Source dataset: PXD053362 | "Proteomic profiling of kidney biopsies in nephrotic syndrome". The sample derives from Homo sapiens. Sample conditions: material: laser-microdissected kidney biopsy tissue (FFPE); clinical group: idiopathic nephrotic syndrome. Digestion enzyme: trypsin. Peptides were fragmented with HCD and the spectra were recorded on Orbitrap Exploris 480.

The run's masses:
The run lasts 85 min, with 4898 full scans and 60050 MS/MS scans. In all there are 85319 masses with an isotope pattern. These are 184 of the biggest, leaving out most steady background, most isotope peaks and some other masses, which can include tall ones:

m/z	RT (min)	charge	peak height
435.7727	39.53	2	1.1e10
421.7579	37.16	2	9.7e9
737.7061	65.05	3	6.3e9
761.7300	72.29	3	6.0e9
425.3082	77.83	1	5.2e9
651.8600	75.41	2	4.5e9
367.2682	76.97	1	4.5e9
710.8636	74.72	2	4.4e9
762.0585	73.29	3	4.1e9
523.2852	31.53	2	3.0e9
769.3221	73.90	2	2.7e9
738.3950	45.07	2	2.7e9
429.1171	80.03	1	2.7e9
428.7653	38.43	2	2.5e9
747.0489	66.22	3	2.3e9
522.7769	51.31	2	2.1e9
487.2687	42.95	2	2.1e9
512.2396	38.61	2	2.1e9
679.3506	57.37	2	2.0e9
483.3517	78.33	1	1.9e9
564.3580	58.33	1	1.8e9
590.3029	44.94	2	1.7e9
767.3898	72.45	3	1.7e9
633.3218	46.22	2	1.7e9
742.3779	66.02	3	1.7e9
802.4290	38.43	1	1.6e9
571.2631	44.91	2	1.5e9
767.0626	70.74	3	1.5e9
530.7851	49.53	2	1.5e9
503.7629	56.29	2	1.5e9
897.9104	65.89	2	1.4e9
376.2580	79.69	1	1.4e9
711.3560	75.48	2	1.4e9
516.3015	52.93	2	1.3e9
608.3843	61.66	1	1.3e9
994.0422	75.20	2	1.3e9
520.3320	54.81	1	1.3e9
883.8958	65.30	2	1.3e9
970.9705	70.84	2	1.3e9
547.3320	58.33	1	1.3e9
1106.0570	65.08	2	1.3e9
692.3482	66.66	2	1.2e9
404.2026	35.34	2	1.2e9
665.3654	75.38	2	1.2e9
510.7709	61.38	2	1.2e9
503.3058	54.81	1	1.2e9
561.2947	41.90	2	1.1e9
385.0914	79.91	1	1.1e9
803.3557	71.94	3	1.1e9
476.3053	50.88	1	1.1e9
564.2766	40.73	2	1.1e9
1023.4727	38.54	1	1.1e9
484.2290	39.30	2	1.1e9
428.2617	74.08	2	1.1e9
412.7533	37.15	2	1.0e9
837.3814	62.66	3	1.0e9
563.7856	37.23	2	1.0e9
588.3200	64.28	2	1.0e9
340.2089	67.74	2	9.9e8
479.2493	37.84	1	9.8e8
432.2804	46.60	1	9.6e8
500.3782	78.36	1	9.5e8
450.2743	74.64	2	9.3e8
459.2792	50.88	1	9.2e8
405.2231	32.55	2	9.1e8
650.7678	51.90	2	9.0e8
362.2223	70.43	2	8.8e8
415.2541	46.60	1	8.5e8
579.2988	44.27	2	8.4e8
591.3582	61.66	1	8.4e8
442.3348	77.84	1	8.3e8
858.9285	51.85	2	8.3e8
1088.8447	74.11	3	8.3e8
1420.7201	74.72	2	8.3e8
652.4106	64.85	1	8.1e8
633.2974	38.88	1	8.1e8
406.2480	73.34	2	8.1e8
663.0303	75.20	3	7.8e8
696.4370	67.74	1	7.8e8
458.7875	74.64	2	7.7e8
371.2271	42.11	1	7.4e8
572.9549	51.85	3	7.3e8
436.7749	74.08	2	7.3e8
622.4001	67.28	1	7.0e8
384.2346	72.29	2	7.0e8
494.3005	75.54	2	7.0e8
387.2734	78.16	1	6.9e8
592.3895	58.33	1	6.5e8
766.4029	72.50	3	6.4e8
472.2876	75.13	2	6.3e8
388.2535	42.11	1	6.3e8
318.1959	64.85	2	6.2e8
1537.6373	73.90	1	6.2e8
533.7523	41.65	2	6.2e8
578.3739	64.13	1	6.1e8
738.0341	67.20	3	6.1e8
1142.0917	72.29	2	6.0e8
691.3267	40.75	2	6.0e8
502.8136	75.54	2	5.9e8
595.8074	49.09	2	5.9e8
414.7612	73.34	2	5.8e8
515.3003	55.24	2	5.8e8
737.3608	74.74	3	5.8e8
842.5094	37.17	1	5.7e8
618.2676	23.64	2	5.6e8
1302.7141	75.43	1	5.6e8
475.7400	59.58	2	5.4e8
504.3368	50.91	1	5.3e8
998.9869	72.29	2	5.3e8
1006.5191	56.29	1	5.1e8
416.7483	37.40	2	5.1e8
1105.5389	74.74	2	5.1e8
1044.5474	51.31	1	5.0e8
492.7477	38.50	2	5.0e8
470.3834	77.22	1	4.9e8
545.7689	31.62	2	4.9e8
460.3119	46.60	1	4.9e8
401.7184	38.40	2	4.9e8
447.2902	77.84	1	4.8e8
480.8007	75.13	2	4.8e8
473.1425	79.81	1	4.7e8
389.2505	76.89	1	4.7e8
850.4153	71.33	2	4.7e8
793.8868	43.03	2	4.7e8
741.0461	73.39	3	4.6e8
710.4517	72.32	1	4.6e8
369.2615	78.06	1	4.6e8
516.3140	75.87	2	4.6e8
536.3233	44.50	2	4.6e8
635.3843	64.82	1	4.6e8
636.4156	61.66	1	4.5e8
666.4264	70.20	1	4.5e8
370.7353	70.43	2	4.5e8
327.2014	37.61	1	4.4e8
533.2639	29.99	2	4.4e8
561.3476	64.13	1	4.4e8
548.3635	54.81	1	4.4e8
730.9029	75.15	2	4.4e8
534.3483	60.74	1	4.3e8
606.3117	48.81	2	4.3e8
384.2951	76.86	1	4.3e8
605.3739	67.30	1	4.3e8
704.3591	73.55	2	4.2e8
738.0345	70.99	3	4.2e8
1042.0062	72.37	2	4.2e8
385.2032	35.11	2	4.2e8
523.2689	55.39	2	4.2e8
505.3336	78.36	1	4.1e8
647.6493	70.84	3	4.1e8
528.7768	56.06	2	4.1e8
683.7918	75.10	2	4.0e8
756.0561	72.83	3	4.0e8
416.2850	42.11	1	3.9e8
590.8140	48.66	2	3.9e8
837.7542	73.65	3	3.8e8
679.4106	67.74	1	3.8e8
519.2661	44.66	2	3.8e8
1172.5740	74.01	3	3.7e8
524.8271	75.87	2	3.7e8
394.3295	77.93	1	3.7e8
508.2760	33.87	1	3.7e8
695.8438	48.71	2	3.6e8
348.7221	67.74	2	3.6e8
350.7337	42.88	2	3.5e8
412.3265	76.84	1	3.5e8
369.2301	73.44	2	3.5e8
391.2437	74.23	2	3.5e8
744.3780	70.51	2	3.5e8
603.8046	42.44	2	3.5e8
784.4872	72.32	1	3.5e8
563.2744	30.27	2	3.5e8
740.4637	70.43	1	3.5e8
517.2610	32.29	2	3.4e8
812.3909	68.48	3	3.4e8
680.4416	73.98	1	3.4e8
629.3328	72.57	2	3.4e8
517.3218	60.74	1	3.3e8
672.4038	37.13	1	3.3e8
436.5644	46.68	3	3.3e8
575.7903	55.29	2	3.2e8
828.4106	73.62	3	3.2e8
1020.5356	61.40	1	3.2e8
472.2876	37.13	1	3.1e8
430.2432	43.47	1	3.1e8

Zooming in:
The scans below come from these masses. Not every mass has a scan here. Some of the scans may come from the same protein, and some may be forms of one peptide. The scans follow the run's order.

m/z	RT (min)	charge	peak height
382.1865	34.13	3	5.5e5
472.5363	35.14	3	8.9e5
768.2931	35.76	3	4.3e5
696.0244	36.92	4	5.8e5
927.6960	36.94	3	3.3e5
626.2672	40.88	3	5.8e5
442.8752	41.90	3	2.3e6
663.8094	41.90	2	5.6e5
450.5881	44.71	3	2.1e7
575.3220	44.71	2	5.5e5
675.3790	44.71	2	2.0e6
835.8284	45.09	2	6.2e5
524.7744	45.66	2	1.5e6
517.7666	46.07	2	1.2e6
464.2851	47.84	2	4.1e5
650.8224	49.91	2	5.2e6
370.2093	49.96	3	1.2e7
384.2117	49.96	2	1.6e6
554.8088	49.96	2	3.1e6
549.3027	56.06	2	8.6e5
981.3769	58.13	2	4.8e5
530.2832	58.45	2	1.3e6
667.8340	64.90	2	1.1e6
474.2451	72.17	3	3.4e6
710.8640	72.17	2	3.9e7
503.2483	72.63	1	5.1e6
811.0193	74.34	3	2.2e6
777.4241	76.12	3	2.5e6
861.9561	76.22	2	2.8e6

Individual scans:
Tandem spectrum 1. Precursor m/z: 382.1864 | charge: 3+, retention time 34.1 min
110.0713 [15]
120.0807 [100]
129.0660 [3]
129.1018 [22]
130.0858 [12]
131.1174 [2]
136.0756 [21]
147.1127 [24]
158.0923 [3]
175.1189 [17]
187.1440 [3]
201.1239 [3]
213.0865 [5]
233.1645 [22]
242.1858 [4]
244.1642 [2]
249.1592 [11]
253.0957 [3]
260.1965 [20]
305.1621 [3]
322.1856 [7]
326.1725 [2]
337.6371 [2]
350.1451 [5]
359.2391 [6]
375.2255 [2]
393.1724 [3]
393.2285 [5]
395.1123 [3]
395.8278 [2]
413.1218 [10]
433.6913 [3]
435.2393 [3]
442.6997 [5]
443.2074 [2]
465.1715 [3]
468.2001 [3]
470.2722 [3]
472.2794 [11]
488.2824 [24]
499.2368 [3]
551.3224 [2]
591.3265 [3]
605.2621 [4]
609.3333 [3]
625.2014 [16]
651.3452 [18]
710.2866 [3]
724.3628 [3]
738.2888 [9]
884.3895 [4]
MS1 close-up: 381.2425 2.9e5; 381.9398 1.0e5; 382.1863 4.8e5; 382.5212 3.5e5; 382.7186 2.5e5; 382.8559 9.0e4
Peptide: FIC[Carbamidomethyl]DHPDIK (prob. 99%)
Peaks accounted for: immonium H = 110.0713, immonium F = 120.0807, y1-H2O = 129.1018, y1-NH3 = 130.0858, y1 = 147.1127, int(PD) = 213.0865, a2 = 233.1645, y2-H2O = 242.1858, y2 = 260.1965, int(PDI) = 326.1725, int(DHP) = 350.1451, y3 = 375.2255, int(C[Carbamidomethyl]DH) = 413.1218, y7-H2O^2 = 433.6913, y7^2 = 442.6997, int(DHPD) = 465.1715, y4 = 472.2794, y8^2 = 499.2368, y5-H2O = 591.3265, y5 = 609.3333, y6 = 724.3628, y7 = 884.3895

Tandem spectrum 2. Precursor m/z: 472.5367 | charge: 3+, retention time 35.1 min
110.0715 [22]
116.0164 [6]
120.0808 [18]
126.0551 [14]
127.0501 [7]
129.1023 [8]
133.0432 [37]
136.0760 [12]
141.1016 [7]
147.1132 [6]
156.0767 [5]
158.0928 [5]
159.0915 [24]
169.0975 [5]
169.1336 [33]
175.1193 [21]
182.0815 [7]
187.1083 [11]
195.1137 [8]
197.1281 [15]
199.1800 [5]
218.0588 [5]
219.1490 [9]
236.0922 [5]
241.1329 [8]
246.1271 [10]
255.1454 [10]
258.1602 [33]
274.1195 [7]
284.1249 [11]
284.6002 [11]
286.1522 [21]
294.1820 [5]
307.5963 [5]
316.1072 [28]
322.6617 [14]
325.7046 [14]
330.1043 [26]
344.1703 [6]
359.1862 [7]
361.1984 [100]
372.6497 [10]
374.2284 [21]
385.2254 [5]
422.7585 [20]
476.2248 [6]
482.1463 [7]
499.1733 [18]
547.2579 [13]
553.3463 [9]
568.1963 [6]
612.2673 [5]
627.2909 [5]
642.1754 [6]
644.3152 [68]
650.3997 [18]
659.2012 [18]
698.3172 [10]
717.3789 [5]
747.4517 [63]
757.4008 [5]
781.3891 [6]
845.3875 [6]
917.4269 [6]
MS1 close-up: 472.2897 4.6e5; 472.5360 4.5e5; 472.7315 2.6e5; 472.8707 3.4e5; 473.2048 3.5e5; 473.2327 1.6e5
Peptide: C[Carbamidomethyl]GSGHC[Carbamidomethyl]IPADWR (prob. 99%)
Peaks accounted for: immonium H = 110.0715, a1 = 133.0432, int(PA-CO) = 141.1016, y1-NH3 = 158.0928, immonium W = 159.0915, int(PA) = 169.0975, y1 = 175.1193, b2 = 218.0588, int(C[Carbamidomethyl]I-CO) = 246.1271, int(C[Carbamidomethyl]I) = 274.1195, int(PAD) = 284.1249, y5^2 = 322.6617, b6^2 = 330.1043, y2-NH3 = 344.1703, y2 = 361.1984, y3 = 476.2248, b5 = 499.1733, y4 = 547.2579, y5-NH3 = 627.2909, y5 = 644.3152, b6 = 659.2012, y6 = 757.4008, y7 = 917.4269

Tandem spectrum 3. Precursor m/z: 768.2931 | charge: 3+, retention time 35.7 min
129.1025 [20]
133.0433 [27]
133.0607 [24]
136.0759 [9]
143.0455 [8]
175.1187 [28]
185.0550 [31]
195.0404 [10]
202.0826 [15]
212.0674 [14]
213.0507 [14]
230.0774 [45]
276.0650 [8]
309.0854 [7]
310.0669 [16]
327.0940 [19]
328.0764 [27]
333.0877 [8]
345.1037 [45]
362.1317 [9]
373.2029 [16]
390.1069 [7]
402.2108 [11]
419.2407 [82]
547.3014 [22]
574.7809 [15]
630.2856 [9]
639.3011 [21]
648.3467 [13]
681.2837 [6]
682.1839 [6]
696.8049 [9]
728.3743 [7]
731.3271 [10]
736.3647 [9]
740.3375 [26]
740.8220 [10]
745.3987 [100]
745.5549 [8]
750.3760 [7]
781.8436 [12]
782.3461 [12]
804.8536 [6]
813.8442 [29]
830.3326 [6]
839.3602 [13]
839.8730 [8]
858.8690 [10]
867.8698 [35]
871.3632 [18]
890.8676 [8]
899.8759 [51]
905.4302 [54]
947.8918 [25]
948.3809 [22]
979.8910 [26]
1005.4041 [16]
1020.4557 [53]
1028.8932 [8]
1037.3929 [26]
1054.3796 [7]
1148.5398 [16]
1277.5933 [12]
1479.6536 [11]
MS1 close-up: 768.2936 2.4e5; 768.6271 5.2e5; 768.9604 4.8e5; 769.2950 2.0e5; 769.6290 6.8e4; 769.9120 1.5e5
Peptide: DNDC[Carbamidomethyl]GDM[Oxidation]SDEKDC[Carbamidomethyl]PTQPFR (prob. 99%)
Peaks accounted for: immonium C(cam) = 133.0433, y1 = 175.1187, a2 = 202.0826, b2-H2O = 212.0674, b2-NH3 = 213.0507, b2 = 230.0774, int(DC[Carbamidomethyl]) = 276.0650, b3-H2O = 327.0940, b3-NH3 = 328.0764, int(DC[Carbamidomethyl]G) = 333.0877, b3 = 345.1037, y6^2 = 373.2029, int(NDC[Carbamidomethyl]) = 390.1069, y3-NH3 = 402.2108, y3 = 419.2407, y4 = 547.3014, y9^2 = 574.7809, y10^2 = 639.3011, y5 = 648.3467, y6-NH3 = 728.3743, y12-H2O^2 = 731.3271, y12^2 = 740.3375, y6 = 745.3987, y13-CH4SO^2 = 781.8436, y13-CH4SO^2 M+1 = 782.3461, y13^2 = 813.8442, y14-CH4SO^2 = 839.3602, y15-CH4SO^2 = 867.8698, y14^2 = 871.3632, y15-H2O^2 = 890.8676, y15^2 = 899.8759, y7 = 905.4302, y16-CH4SO^2 = 947.8918, y16^2 = 979.8910, y17-CH4SO^2 = 1005.4041, y8 = 1020.4557, y17-NH3^2 = 1028.8932, y17^2 = 1037.3929, y10 = 1277.5933, y12 = 1479.6536

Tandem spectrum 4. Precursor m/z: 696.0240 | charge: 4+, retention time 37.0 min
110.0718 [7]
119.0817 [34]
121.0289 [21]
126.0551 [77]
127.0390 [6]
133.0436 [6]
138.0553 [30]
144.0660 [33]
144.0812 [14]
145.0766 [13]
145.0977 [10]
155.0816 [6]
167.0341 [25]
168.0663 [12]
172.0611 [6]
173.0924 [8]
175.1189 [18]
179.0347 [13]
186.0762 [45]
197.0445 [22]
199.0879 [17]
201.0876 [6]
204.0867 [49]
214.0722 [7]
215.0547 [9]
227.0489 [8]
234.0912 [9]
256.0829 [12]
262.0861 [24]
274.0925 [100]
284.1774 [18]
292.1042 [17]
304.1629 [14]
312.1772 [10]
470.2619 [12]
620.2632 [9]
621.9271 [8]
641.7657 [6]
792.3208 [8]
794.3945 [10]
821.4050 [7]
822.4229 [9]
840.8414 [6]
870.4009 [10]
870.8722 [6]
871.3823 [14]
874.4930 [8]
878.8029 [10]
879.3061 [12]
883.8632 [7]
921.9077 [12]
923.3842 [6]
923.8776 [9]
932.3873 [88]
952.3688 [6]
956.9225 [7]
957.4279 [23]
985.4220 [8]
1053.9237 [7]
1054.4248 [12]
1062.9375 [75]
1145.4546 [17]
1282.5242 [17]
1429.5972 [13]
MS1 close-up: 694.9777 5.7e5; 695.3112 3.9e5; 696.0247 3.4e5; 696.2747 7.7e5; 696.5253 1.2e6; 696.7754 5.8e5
Peptide: TC[Carbamidomethyl]PSSYFHC[Carbamidomethyl]DNGNC[Carbamidomethyl]IHR with O-linked sugar of composition HexNAc1Hex1NeuAc1 (+656.228 Da); the site is not settled (prob. 90%)
Peaks accounted for: immonium H = 110.0718, immonium C(cam) = 133.0436, HexNAc fragment = 138.0553, HexNAc fragment = 144.0660, HexNAc-2H2O = 168.0663, y1 = 175.1189, HexNAc-H2O = 186.0762, HexNAc = 204.0867, a2 = 234.0912, b2 = 262.0861, NeuAc-H2O = 274.0925, NeuAc = 292.1042, y2 = 312.1772, y15^3 = 621.9271, y10^2 = 641.7657, y7 = 870.4009, y14^2 = 883.8632, y15-H2O^2 = 923.3842, y15-NH3^2 = 923.8776, y15^2 = 932.3873, y8 = 985.4220, Y0^2 = 1062.9375, y9 = 1145.4546, y10 = 1282.5242, y11 = 1429.5972

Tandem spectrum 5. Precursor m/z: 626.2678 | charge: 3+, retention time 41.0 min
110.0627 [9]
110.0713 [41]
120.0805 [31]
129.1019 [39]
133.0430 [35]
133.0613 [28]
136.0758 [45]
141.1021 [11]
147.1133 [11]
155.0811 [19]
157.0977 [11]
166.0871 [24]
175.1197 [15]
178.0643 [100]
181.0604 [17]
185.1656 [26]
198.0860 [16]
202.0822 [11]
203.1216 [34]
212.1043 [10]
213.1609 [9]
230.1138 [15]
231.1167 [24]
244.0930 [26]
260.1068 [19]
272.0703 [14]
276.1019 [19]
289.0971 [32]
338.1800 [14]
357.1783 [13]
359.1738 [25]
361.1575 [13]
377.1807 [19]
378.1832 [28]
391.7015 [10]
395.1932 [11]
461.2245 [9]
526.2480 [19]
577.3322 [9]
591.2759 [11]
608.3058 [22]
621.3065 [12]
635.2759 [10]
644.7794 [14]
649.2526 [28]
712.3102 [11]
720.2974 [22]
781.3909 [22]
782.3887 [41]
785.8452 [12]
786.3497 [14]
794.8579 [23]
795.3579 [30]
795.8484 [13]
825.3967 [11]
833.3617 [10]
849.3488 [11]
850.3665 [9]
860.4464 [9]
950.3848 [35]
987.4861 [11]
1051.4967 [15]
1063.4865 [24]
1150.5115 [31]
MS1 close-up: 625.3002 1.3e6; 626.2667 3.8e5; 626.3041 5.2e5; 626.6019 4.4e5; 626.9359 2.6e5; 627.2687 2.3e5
Peptide: C[Carbamidomethyl]QPGFHSLTEAGC[Carbamidomethyl]RPC[Carbamidomethyl] (prob. 99%)
Peaks accounted for: immonium H = 110.0713, immonium F = 120.0805, a1 = 133.0430, b2-NH3 = 272.0703, y2 = 276.1019, b2 = 289.0971, y11-H2O^2 = 635.2759, y5 = 649.2526, y6 = 720.2974, y14-H2O^2 = 785.8452, y14-NH3^2 = 786.3497, y14^2 = 794.8579, y14^2 M+1 = 795.3579, y7 = 849.3488, y15-NH3^2 = 850.3665, y8 = 950.3848, y9 = 1063.4865, y10 = 1150.5115

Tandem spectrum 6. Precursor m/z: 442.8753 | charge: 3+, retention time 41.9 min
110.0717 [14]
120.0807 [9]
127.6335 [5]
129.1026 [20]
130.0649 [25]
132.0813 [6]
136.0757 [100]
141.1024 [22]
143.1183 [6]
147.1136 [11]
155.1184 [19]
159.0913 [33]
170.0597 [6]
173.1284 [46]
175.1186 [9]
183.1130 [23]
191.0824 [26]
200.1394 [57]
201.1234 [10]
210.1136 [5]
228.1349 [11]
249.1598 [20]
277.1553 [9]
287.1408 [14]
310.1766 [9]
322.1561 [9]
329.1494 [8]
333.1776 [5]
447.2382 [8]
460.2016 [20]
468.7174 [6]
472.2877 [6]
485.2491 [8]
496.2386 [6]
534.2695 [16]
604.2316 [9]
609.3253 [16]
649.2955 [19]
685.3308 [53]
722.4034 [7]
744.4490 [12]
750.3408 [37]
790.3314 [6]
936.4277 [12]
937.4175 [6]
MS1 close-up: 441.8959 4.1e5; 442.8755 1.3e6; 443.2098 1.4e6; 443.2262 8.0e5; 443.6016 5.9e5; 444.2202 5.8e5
Peptide: NLYWTDSHYK (prob. 99%)
Peaks accounted for: immonium H = 110.0717, y1-H2O = 129.1026, immonium Y = 136.0757, y1 = 147.1136, immonium W = 159.0913, a2 = 200.1394, b2 = 228.1349, int(LY-CO) = 249.1598, int(LY) = 277.1553, y2 = 310.1766, y3 = 447.2382, y7-NH3^2 = 460.2016, y7^2 = 468.7174, y4 = 534.2695, y5 = 649.2955, y6 = 750.3408, y7 = 936.4277

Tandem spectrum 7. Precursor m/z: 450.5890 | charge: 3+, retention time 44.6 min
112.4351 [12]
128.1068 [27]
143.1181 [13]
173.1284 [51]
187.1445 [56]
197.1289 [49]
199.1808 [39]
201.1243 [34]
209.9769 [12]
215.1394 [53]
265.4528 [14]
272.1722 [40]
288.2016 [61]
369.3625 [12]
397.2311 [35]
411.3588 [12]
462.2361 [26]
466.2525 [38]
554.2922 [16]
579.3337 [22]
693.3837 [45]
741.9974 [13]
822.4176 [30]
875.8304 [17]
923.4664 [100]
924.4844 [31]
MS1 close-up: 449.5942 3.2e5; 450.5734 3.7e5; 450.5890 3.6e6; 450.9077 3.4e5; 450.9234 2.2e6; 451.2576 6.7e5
Peptide: VTLITENLGHPR (prob. 99%)
Peaks accounted for: a2 = 173.1284, int(TL-CO) = 187.1445, int(TL-H2O) = 197.1289, b2 = 201.1243, int(TL) = 215.1394, y2 = 272.1722, y8^2 = 462.2361, y4 = 466.2525, y5 = 579.3337, y6 = 693.3837, y7 = 822.4176, y8 = 923.4664

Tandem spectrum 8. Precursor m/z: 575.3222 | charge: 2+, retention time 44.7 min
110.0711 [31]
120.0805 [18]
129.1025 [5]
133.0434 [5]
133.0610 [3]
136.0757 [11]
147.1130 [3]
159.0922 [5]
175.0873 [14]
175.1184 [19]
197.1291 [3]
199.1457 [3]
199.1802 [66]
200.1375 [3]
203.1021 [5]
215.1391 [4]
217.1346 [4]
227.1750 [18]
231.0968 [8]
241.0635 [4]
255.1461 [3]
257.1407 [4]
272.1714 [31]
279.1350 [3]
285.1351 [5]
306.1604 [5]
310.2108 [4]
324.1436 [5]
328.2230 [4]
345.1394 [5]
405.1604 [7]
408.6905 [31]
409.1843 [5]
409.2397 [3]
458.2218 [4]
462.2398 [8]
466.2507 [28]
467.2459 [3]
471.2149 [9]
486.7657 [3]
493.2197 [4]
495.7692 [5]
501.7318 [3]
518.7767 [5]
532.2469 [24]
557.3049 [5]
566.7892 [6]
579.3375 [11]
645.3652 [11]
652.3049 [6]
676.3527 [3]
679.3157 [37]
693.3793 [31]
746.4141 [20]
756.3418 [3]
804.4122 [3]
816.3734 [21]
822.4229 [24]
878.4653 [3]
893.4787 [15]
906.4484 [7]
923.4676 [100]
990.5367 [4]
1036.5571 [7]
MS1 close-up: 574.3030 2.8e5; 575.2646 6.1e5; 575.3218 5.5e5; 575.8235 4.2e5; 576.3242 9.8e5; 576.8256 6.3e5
Relative to scan 7, this peptide measures about 200.12 Da lighter. The two peak together, so the shorter may have broken off the longer in the ion source. Shared peaks include scan 7's y2, y4, y5, y6, y7, y8 and y8^2.
Peptide: LITENLGHPR (prob. 99%)
Peaks accounted for: immonium H = 110.0711, y1 = 175.1184, int(IT-H2O) = 197.1291, a2 = 199.1802, int(TE-CO) = 203.1021, int(IT) = 215.1391, b2 = 227.1750, int(TE) = 231.0968, y2-NH3 = 255.1461, y2 = 272.1714, b3-H2O = 310.2108, b3 = 328.2230, int(TEN) = 345.1394, int(ITEN) = 458.2218, y8^2 = 462.2398, y4 = 466.2507, y9^2 = 518.7767, y5 = 579.3375, y6-NH3 = 676.3527, y6 = 693.3793, y7-H2O = 804.4122, y7 = 822.4229, b8 = 878.4653, y8-NH3 = 906.4484, y8 = 923.4676, y9 = 1036.5571

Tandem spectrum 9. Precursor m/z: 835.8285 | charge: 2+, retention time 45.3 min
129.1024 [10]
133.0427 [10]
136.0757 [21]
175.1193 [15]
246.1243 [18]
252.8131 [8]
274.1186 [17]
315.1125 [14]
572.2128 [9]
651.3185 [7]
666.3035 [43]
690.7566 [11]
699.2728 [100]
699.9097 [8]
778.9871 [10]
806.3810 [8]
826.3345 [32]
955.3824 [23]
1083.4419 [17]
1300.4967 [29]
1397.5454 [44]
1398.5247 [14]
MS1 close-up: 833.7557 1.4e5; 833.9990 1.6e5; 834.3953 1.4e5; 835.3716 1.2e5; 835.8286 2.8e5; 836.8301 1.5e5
Peptide: SWPGC[Carbamidomethyl]QEC[Carbamidomethyl]PAC[Carbamidomethyl]YR (prob. 99%)
Peaks accounted for: immonium C(cam) = 133.0427, immonium Y = 136.0757, y1 = 175.1193, a2 = 246.1243, b2 = 274.1186, int(PGC[Carbamidomethyl]) = 315.1125, int(PGC[Carbamidomethyl]QE) = 572.2128, y5 = 666.3035, y11-NH3^2 = 690.7566, y11^2 = 699.2728, y6 = 826.3345, y7 = 955.3824, y8 = 1083.4419, y10 = 1300.4967, y11 = 1397.5454

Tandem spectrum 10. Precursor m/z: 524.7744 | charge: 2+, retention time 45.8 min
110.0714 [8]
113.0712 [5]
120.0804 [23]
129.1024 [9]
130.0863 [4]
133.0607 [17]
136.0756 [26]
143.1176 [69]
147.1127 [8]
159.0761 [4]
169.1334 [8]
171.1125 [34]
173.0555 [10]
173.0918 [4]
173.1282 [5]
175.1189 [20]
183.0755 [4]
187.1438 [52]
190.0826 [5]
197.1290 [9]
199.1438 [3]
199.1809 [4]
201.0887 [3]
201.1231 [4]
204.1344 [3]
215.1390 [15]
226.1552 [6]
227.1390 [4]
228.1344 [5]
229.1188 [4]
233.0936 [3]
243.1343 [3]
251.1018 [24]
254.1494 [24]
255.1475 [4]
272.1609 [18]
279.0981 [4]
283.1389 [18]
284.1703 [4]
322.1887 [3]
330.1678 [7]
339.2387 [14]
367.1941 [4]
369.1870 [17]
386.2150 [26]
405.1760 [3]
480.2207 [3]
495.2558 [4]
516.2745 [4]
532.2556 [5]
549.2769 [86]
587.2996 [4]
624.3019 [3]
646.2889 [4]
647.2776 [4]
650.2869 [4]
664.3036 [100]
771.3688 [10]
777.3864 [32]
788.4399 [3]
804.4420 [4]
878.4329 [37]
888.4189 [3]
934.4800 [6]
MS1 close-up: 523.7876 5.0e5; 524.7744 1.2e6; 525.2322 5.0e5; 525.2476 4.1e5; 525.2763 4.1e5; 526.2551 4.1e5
Peptide: GLTIDYPNR (prob. 99%)
Peaks accounted for: immonium Y = 136.0756, a2 = 143.1176, b2 = 171.1125, y1 = 175.1189, int(LT-CO) = 187.1438, int(LT-H2O) = 197.1290, int(ID-CO) = 201.1231, int(LT) = 215.1390, int(ID) = 229.1188, int(DY-CO) = 251.1018, b3-H2O = 254.1494, b3 = 272.1609, int(DY) = 279.0981, int(TID) = 330.1678, y3-NH3 = 369.1870, y3 = 386.2150, y4-NH3 = 532.2556, y4 = 549.2769, y5-H2O = 646.2889, y5-NH3 = 647.2776, y5 = 664.3036, y6 = 777.3864, y7 = 878.4329

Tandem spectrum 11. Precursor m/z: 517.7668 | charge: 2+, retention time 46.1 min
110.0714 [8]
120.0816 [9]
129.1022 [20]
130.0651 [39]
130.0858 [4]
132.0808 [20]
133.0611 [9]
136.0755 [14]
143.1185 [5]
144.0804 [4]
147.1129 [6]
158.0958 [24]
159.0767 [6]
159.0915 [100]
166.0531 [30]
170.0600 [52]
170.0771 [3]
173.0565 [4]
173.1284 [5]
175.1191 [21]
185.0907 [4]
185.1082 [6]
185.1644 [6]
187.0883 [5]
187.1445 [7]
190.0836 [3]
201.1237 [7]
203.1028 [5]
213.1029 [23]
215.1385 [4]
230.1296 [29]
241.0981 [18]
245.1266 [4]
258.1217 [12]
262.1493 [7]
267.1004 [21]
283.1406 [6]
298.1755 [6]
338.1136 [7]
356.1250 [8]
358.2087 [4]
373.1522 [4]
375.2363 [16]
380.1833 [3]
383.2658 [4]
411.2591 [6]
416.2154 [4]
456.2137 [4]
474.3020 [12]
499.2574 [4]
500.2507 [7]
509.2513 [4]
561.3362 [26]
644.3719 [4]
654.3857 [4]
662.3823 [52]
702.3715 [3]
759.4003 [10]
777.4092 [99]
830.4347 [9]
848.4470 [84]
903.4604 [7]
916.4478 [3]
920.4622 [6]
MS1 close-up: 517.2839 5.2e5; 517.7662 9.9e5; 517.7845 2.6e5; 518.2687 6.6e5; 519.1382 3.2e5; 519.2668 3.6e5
Peptide: WADTSVLSR (prob. 99%)
Peaks accounted for: immonium W = 159.0915, int(LS-CO) = 173.1284, y1 = 175.1191, int(LS) = 201.1237, a2 = 230.1296, y2-NH3 = 245.1266, b2 = 258.1217, y2 = 262.1493, y3-NH3 = 358.2087, b3 = 373.1522, y3 = 375.2363, y8-NH3^2 = 416.2154, y4 = 474.3020, precursor-NH3^2 = 509.2513, y5 = 561.3362, y6-H2O = 644.3719, y6 = 662.3823, y7-H2O = 759.4003, y7 = 777.4092, y8-H2O = 830.4347, y8 = 848.4470

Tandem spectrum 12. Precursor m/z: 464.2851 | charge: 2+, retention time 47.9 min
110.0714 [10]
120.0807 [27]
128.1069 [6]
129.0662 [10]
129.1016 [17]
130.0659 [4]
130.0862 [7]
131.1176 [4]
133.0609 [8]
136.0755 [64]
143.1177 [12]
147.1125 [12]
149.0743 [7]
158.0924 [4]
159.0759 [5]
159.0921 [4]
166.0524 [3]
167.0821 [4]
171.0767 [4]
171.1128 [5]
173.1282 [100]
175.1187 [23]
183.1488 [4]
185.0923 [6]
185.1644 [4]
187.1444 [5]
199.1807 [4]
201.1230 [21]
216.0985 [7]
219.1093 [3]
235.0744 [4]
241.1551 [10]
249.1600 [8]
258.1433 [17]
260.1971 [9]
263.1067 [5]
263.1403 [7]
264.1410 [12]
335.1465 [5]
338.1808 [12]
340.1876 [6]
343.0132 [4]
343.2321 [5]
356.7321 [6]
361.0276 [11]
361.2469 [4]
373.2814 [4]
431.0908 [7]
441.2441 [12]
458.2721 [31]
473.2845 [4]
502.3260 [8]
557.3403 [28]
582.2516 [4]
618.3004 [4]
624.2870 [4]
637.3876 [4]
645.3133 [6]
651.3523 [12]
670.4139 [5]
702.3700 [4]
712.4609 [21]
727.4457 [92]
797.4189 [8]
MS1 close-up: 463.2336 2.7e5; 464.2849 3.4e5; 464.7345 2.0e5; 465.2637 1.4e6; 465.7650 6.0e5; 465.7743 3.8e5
Peptide: SIGIVPSVR (prob. 99%)
Peaks accounted for: int(IG-CO) = 143.1177, y1-NH3 = 158.0924, int(PS-H2O) = 167.0821, int(IG) = 171.1128, a2 = 173.1282, y1 = 175.1187, int(PS) = 185.0923, b2 = 201.1230, b3 = 258.1433, y4-NH3 = 441.2441, y4 = 458.2721, y5 = 557.3403, y7 = 727.4457

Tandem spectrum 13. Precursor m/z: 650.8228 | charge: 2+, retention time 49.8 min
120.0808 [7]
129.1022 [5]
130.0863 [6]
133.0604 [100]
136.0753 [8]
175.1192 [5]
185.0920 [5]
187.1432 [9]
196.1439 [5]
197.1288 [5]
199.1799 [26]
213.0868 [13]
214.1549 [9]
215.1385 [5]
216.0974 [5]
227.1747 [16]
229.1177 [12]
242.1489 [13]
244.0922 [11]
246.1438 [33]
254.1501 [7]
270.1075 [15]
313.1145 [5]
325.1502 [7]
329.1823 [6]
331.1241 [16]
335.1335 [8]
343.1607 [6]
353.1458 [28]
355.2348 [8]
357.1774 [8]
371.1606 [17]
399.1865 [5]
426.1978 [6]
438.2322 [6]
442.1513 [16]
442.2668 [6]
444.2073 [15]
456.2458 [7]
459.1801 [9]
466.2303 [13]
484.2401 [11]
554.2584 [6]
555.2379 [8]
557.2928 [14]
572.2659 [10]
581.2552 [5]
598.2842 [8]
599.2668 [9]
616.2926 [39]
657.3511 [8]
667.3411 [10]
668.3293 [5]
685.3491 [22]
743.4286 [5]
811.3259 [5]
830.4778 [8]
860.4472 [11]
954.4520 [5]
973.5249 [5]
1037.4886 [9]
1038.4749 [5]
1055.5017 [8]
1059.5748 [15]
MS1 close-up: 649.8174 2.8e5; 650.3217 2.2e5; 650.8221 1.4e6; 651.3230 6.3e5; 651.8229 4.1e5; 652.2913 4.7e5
Peptide: LLQDSGAPDGTLN (prob. 99%)
Peaks accounted for: y1 = 133.0604, int(PD-CO) = 185.0920, int(TL-CO) = 187.1432, int(TL-H2O) = 197.1288, a2 = 199.1799, int(PD) = 213.0868, int(LQ-CO) = 214.1549, int(TL) = 215.1385, int(SGA) = 216.0974, b2 = 227.1747, y2-NH3 = 229.1177, int(LQ) = 242.1489, int(QD) = 244.0922, y2 = 246.1438, int(PDG) = 270.1075, int(QDS-H2O) = 313.1145, y3-H2O = 329.1823, int(QDS) = 331.1241, b3 = 355.2348, int(LQD) = 357.1774, int(LQDS) = 444.2073, int(PDGTL) = 484.2401, b5 = 557.2928, y6-H2O = 598.2842, y6-NH3 = 599.2668, y6 = 616.2926, a7 = 657.3511, b7-H2O = 667.3411, b7-NH3 = 668.3293, b7 = 685.3491, b10 = 954.4520, b11-H2O = 1037.4886, b11-NH3 = 1038.4749, b11 = 1055.5017

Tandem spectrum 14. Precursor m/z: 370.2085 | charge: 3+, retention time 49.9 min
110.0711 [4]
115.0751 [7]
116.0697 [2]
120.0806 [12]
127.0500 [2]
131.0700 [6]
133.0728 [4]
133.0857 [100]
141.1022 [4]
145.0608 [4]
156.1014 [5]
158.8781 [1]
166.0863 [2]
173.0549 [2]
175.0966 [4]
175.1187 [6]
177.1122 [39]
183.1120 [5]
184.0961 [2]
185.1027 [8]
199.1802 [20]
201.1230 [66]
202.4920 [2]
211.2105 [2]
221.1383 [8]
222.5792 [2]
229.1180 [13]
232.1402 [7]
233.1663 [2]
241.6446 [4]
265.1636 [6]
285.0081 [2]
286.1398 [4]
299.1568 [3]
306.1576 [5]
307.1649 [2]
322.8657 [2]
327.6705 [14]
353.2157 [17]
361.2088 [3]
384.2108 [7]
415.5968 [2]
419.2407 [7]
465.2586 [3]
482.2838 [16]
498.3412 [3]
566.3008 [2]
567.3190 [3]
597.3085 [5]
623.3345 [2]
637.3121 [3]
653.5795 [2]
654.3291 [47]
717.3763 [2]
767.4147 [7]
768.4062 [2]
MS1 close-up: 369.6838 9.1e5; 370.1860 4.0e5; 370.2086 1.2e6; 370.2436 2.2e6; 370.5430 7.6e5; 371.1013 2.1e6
Peptide: DLLIGDIHGR (prob. 99%)
Peaks accounted for: immonium H = 110.0711, int(GD-CO) = 145.0608, int(GD) = 173.0549, y1 = 175.1187, y3^2 = 185.1027, a2 = 201.1230, b2 = 229.1180, y2 = 232.1402, y4^2 = 241.6446, int(IGD) = 286.1398, y5^2 = 299.1568, y6^2 = 327.6705, y7^2 = 384.2108, y4-NH3 = 465.2586, y4 = 482.2838, y5 = 597.3085, y6 = 654.3291, y7 = 767.4147

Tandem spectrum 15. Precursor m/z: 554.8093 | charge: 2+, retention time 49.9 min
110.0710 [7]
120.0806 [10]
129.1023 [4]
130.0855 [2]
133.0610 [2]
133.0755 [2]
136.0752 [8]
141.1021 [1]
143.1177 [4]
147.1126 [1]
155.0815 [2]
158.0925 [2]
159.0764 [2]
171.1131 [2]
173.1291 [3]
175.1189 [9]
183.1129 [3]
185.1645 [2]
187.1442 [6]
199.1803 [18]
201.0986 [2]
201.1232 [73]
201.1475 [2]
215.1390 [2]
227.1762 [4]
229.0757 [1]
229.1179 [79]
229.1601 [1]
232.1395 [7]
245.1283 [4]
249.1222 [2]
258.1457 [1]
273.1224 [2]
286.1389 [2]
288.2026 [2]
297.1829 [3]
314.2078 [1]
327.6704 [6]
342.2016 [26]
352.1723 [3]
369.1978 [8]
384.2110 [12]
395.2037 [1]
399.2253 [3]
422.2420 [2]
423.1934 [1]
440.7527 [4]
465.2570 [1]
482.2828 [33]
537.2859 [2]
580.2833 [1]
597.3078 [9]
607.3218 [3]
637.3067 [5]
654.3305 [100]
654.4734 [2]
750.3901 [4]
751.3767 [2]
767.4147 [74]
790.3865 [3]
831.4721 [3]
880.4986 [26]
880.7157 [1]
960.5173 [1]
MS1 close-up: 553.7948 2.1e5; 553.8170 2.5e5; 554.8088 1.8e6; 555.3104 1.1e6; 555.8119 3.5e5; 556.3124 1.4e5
Same neutral mass as scan 14, at another charge and at about the same time. The peaks in common include that scan's y1, y2, y4, y5, y6, y6^2, y7 and y7^2.
Peptide: DLLIGDIHGR (prob. 99%)
Peaks accounted for: immonium H = 110.0710, int(IG-CO) = 143.1177, y1-NH3 = 158.0925, int(IG) = 171.1131, y1 = 175.1189, int(LL-CO) = 199.1803, a2 = 201.1232, int(LL) = 227.1762, b2 = 229.1179, y2 = 232.1395, int(IGD) = 286.1389, a3 = 314.2078, y6^2 = 327.6704, b3 = 342.2016, y3-NH3 = 352.1723, y3 = 369.1978, y7^2 = 384.2110, int(LIGD) = 399.2253, y8^2 = 440.7527, y4-NH3 = 465.2570, y4 = 482.2828, y5-NH3 = 580.2833, y5 = 597.3078, y6-NH3 = 637.3067, y6 = 654.3305, y7-NH3 = 750.3901, y7 = 767.4147, y8 = 880.4986

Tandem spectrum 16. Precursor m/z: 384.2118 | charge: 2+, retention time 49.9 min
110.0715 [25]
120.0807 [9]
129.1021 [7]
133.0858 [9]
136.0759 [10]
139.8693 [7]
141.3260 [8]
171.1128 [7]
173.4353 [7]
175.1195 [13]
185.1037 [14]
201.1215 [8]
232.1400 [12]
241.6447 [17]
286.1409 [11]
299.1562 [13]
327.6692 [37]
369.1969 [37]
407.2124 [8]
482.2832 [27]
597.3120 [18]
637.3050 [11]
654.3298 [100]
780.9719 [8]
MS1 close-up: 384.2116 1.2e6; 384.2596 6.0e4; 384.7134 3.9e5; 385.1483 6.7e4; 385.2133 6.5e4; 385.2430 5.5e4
Against scan 14, this peptide measures about 341.19 Da lighter. The two peak together, so the shorter may have broken off the longer in the ion source. Shared peaks include scan 14's y1, y2, y4, y4^2, y5, y5^2, y6 and y6^2.
Peptide: IGDIHGR (prob. 99%)
Peaks accounted for: immonium H = 110.0715, b2 = 171.1128, y1 = 175.1195, y2 = 232.1400, y4^2 = 241.6447, b3 = 286.1409, y5^2 = 299.1562, y6^2 = 327.6692, y3 = 369.1969, y4 = 482.2832, y5 = 597.3120, y6-NH3 = 637.3050, y6 = 654.3298

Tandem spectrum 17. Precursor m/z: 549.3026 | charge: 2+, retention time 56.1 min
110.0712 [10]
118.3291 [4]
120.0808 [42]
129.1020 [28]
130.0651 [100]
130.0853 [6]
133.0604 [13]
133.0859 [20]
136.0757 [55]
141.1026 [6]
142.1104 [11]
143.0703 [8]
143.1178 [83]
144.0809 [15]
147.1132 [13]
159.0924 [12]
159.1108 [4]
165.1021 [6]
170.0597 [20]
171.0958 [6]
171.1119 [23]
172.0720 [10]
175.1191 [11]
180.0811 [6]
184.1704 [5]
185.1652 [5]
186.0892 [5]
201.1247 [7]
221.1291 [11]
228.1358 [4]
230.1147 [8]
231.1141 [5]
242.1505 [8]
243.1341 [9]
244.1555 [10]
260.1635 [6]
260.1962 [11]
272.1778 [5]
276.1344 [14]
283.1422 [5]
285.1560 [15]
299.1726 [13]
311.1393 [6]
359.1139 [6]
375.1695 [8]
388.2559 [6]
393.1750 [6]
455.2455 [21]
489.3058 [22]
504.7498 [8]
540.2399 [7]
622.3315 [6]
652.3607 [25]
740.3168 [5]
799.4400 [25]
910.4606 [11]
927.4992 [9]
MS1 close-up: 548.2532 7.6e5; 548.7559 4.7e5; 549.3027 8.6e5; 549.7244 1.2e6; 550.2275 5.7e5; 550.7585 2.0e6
Peptide: GIQFYTQLK (prob. 99%)
Peaks accounted for: immonium F = 120.0808, y1-H2O = 129.1020, y1-NH3 = 130.0853, immonium Y = 136.0757, a2 = 143.1178, y1 = 147.1132, b2 = 171.1119, int(TQ) = 230.1147, int(IQ) = 242.1505, y2 = 260.1962, int(QF) = 276.1344, int(FY-CO) = 283.1422, b3 = 299.1726, int(FY) = 311.1393, int(YTQ-H2O) = 375.1695, y3 = 388.2559, int(YTQ) = 393.1750, y7-H2O^2 = 455.2455, y4 = 489.3058, y5 = 652.3607, y6 = 799.4400, y7-NH3 = 910.4606, y7 = 927.4992

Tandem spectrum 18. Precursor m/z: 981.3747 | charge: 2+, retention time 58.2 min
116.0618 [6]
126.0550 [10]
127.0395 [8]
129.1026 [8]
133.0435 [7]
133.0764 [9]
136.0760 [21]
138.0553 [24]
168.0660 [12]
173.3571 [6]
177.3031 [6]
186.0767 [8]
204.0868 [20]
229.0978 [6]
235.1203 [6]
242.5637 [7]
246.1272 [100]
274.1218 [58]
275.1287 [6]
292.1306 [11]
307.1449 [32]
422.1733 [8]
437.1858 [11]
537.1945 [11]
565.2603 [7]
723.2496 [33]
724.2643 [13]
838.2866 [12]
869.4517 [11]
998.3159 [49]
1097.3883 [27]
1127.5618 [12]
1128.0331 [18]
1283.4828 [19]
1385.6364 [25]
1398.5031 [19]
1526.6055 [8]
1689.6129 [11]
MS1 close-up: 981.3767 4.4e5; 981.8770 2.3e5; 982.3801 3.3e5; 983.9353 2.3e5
Peptide: C[Carbamidomethyl]IYQNWVC[Carbamidomethyl]DGEDDC[Carbamidomethyl]K (prob. 99%)
Peaks accounted for: y1-H2O = 129.1026, a1 = 133.0435, immonium Y = 136.0760, a2 = 246.1272, b2 = 274.1218, int(YQ) = 292.1306, y2 = 307.1449, y3 = 422.1733, b3 = 437.1858, y4 = 537.1945, y6 = 723.2496, y7 = 838.2866, y8 = 998.3159, y9 = 1097.3883, y10 = 1283.4828

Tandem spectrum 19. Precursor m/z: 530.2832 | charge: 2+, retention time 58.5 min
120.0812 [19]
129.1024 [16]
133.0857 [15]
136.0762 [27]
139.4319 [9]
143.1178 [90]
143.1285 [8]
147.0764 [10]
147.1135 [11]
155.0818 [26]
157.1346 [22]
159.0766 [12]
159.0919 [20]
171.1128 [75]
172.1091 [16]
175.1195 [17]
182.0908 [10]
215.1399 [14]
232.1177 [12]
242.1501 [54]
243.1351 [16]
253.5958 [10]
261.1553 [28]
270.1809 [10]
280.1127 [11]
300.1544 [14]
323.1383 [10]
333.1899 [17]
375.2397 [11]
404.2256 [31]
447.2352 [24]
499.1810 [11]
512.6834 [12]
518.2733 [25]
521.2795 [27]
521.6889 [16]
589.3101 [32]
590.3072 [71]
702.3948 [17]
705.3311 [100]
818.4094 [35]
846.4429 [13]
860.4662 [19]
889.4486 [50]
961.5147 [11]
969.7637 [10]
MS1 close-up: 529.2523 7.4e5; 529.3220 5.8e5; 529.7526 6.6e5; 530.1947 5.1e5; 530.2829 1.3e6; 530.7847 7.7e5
Peptide: GLAIDWAASR (prob. 99%)
Peaks accounted for: a2 = 143.1178, int(AS) = 159.0766, immonium W = 159.0919, b2 = 171.1128, y1 = 175.1195, b3 = 242.1501, int(AID) = 300.1544, y3 = 333.1899, y4 = 404.2256, precursor-H2O^2 = 521.2795, y5 = 590.3072, y6 = 705.3311, y7 = 818.4094, y8 = 889.4486

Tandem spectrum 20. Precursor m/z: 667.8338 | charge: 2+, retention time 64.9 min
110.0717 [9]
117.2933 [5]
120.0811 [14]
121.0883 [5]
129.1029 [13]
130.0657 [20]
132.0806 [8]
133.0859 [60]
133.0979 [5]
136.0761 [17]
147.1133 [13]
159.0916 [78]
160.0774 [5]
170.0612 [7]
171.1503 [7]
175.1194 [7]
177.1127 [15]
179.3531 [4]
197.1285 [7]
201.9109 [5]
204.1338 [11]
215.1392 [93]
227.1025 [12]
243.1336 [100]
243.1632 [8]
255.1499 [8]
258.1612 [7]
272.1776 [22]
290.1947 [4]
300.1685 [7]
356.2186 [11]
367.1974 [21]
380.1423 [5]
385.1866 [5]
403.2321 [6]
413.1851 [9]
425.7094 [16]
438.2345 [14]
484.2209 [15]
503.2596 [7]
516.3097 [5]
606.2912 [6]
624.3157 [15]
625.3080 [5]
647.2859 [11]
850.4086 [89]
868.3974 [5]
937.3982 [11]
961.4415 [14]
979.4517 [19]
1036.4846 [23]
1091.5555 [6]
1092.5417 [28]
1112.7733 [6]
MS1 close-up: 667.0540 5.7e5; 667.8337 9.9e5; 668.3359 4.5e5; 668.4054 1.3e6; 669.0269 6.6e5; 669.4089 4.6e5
Peptide: LEIEPEWAYGK (prob. 99%)
Peaks accounted for: y1-H2O = 129.1029, immonium Y = 136.0761, y1 = 147.1133, immonium W = 159.0916, y2 = 204.1338, a2 = 215.1392, int(EP) = 227.1025, b2 = 243.1336, b3 = 356.2186, y3 = 367.1974, int(PEW) = 413.1851, y7^2 = 425.7094, y4 = 438.2345, int(PEWA) = 484.2209, y5 = 624.3157, int(PEWAY) = 647.2859, y7 = 850.4086, y8-H2O = 961.4415, y8 = 979.4517, y9 = 1092.5417

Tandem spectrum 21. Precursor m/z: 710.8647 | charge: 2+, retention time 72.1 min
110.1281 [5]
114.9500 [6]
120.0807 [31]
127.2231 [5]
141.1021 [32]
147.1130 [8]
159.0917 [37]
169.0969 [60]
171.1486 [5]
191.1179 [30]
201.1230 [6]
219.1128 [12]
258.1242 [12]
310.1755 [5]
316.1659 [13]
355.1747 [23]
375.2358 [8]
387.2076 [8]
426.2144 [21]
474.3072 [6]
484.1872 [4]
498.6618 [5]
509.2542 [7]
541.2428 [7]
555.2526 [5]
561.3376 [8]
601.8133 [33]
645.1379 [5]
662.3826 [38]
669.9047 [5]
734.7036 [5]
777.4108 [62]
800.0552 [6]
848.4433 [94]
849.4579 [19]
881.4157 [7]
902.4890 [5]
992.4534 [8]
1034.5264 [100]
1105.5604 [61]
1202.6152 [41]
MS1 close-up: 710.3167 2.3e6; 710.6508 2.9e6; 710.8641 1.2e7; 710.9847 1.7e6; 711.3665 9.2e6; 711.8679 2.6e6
Against scan 11, this peptide measures about 386.20 Da heavier. Shared peaks include scan 11's y3, y4, y5, y6, y7 and y8.
Peptide: AFPAWADTSVLSR (prob. 99%)
Peaks accounted for: immonium F = 120.0807, int(PA-CO) = 141.1021, immonium W = 159.0917, int(PA) = 169.0969, a2 = 191.1179, int(LS) = 201.1230, b2 = 219.1128, int(AW) = 258.1242, b3 = 316.1659, int(PAW) = 355.1747, y3 = 375.2358, b4 = 387.2076, int(PAWA) = 426.2144, y4 = 474.3072, y9-NH3^2 = 509.2542, int(PAWAD) = 541.2428, y5 = 561.3376, y11^2 = 601.8133, y6 = 662.3826, y7 = 777.4108, y8 = 848.4433, y9 = 1034.5264, y10 = 1105.5604, y11 = 1202.6152

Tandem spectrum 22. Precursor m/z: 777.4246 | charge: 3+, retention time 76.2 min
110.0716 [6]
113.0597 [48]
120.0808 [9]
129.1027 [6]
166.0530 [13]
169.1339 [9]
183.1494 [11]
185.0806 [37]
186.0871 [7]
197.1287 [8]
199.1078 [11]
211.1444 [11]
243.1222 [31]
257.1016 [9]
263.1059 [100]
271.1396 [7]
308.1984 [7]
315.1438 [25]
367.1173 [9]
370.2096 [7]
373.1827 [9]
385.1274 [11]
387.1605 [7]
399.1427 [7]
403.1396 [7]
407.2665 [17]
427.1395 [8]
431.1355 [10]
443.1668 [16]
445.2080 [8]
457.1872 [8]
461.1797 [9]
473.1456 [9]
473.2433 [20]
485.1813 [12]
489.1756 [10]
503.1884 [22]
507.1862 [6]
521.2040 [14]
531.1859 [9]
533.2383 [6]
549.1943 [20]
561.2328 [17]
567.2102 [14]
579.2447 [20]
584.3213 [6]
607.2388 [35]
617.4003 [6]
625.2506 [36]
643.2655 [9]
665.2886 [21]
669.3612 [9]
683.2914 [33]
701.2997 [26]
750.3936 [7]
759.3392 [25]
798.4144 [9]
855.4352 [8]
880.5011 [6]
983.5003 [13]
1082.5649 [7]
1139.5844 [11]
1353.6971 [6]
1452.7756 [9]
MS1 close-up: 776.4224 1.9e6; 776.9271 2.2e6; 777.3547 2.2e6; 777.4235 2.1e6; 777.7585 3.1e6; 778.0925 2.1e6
Peptide: YAHLVDVGQVGVNVPIPVPLPM[Oxidation] (prob. 85%)
Peaks accounted for: immonium H = 110.0716, y1 = 166.0530, y2-CH4SO = 199.1078, y2 = 263.1059, int(GVN) = 271.1396, int(PIP) = 308.1984, int(VGVN) = 370.2096, int(VPIP) = 407.2665, y4 = 473.2433, b5 = 584.3213, int(PIPVPL) = 617.4003, y6 = 669.3612, b7 = 798.4144, b8 = 855.4352, b9 = 983.5003, b10 = 1082.5649, b11 = 1139.5844

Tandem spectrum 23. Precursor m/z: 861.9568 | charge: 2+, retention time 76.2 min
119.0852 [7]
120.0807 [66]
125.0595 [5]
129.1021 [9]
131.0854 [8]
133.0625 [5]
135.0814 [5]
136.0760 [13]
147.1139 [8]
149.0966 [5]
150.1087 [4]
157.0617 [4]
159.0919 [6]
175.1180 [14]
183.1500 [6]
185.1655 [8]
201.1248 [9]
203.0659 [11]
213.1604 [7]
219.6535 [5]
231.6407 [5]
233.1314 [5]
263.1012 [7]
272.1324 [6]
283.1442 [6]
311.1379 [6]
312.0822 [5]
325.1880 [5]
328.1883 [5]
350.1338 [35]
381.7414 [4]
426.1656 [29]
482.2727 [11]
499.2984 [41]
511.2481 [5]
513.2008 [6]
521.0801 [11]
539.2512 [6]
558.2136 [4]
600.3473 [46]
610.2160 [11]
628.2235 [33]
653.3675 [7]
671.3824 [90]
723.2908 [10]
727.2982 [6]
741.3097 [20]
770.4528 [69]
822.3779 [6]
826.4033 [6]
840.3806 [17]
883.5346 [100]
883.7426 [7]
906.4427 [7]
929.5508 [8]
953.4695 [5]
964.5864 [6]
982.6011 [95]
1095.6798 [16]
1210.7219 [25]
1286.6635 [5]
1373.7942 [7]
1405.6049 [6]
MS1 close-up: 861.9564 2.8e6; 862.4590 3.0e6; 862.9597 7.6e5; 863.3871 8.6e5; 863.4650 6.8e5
Peptide: SDFYDIVLVATPLNR (prob. 99%)
Peaks accounted for: immonium F = 120.0807, immonium Y = 136.0760, y1 = 175.1180, int(IV-CO) = 185.1655, b2 = 203.0659, int(IV) = 213.1604, int(DF) = 263.1012, y2-NH3 = 272.1324, int(FY-CO) = 283.1442, int(FY) = 311.1379, int(PLN) = 325.1880, int(DIV) = 328.1883, b3 = 350.1338, int(DFY) = 426.1656, y4-NH3 = 482.2727, y4 = 499.2984, b4 = 513.2008, int(FYDI) = 539.2512, y5 = 600.3473, b5-H2O = 610.2160, b5 = 628.2235, y6-H2O = 653.3675, y6 = 671.3824, b6-H2O = 723.2908, b6 = 741.3097, y7 = 770.4528, b7-H2O = 822.3779, b7 = 840.3806, y8 = 883.5346, b8 = 953.4695, y9-H2O = 964.5864, y9 = 982.6011, y10 = 1095.6798, y11 = 1210.7219, y12 = 1373.7942

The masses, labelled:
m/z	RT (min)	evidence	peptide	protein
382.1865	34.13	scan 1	FIC[Carbamidomethyl]DHPDIK	ALDH6A1
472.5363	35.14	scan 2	C[Carbamidomethyl]GSGHC[Carbamidomethyl]IPADWR	LRP2
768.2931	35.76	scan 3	DNDC[Carbamidomethyl]GDM[Oxidation]SDEKDC[Carbamidomethyl]PTQPFR	LRP2
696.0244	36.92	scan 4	TC[Carbamidomethyl]PSSYFHC[Carbamidomethyl]DNGNC[Carbamidomethyl]IHR with O-linked sugar of composition HexNAc1Hex1NeuAc1 (+656.228 Da) (unlocalised)	LRP2
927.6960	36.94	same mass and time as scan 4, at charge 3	TC[Carbamidomethyl]PSSYFHC[Carbamidomethyl]DNGNC[Carbamidomethyl]IHR with O-linked sugar of composition HexNAc1Hex1NeuAc1 (+656.228 Da); the site is not settled	LRP2
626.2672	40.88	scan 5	C[Carbamidomethyl]QPGFHSLTEAGC[Carbamidomethyl]RPC[Carbamidomethyl]	LAMC1
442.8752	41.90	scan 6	NLYWTDSHYK	LRP2
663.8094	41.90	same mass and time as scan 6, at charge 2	NLYWTDSHYK	LRP2
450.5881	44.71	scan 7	VTLITENLGHPR	LRP2
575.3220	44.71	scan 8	LITENLGHPR	LRP2
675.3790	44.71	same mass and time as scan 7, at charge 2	VTLITENLGHPR	LRP2
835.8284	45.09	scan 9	SWPGC[Carbamidomethyl]QEC[Carbamidomethyl]PAC[Carbamidomethyl]YR	LAMC1
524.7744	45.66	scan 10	GLTIDYPNR	LRP2
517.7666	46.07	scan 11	WADTSVLSR	ALDH6A1
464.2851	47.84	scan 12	SIGIVPSVR	PCYOX1
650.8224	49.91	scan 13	LLQDSGAPDGTLN	ALDH6A1
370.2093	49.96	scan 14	DLLIGDIHGR	LRP2
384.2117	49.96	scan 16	IGDIHGR	LRP2
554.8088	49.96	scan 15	DLLIGDIHGR	LRP2
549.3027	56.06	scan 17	GIQFYTQLK	ALDH6A1
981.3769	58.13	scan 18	C[Carbamidomethyl]IYQNWVC[Carbamidomethyl]DGEDDC[Carbamidomethyl]K	LRP2
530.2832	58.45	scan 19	GLAIDWAASR	LRP2
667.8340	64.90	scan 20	LEIEPEWAYGK	FKBP3
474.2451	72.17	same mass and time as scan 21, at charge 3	AFPAWADTSVLSR	ALDH6A1
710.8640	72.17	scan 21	AFPAWADTSVLSR	ALDH6A1
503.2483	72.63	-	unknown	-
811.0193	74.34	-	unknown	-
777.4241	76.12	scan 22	YAHLVDVGQVGVNVPIPVPLPM[Oxidation]	ALDH6A1
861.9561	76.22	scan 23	SDFYDIVLVATPLNR	PCYOX1

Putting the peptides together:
- Scans 1, 11, 13, 17, 21 and 22: 6 peptides of Methylmalonate-semialdehyde/malonate-semialdehyde dehydrogenase [acylating], mitochondrial (ALDH6A1, Q02252). These scans cover residues 89-101, 224-236, 247-255, 460-481 and 502-510 of its 535 residues.
- Scans 2, 3, 4, 6, 7, 8, 10, 14, 15, 16, 18 and 19: 11 peptides of Low-density lipoprotein receptor-related protein 2 (LRP2, P98164). These scans cover residues 35-46, 234-248, 403-412, 502-513, 797-806, 874-883, 1270-1286, 1293-1311 and 1602-1610 of its 4655 residues.
- Scans 5 and 9: 2 peptides of Laminin subunit gamma-1 (LAMC1, P11047). These scans cover residues 430-445 and 1024-1036 of its 1609 residues.
- Scans 12 and 23: 2 peptides of Prenylcysteine oxidase 1 (PCYOX1, Q9UHG3). These scans cover residues 305-319 and 382-390 of its 505 residues.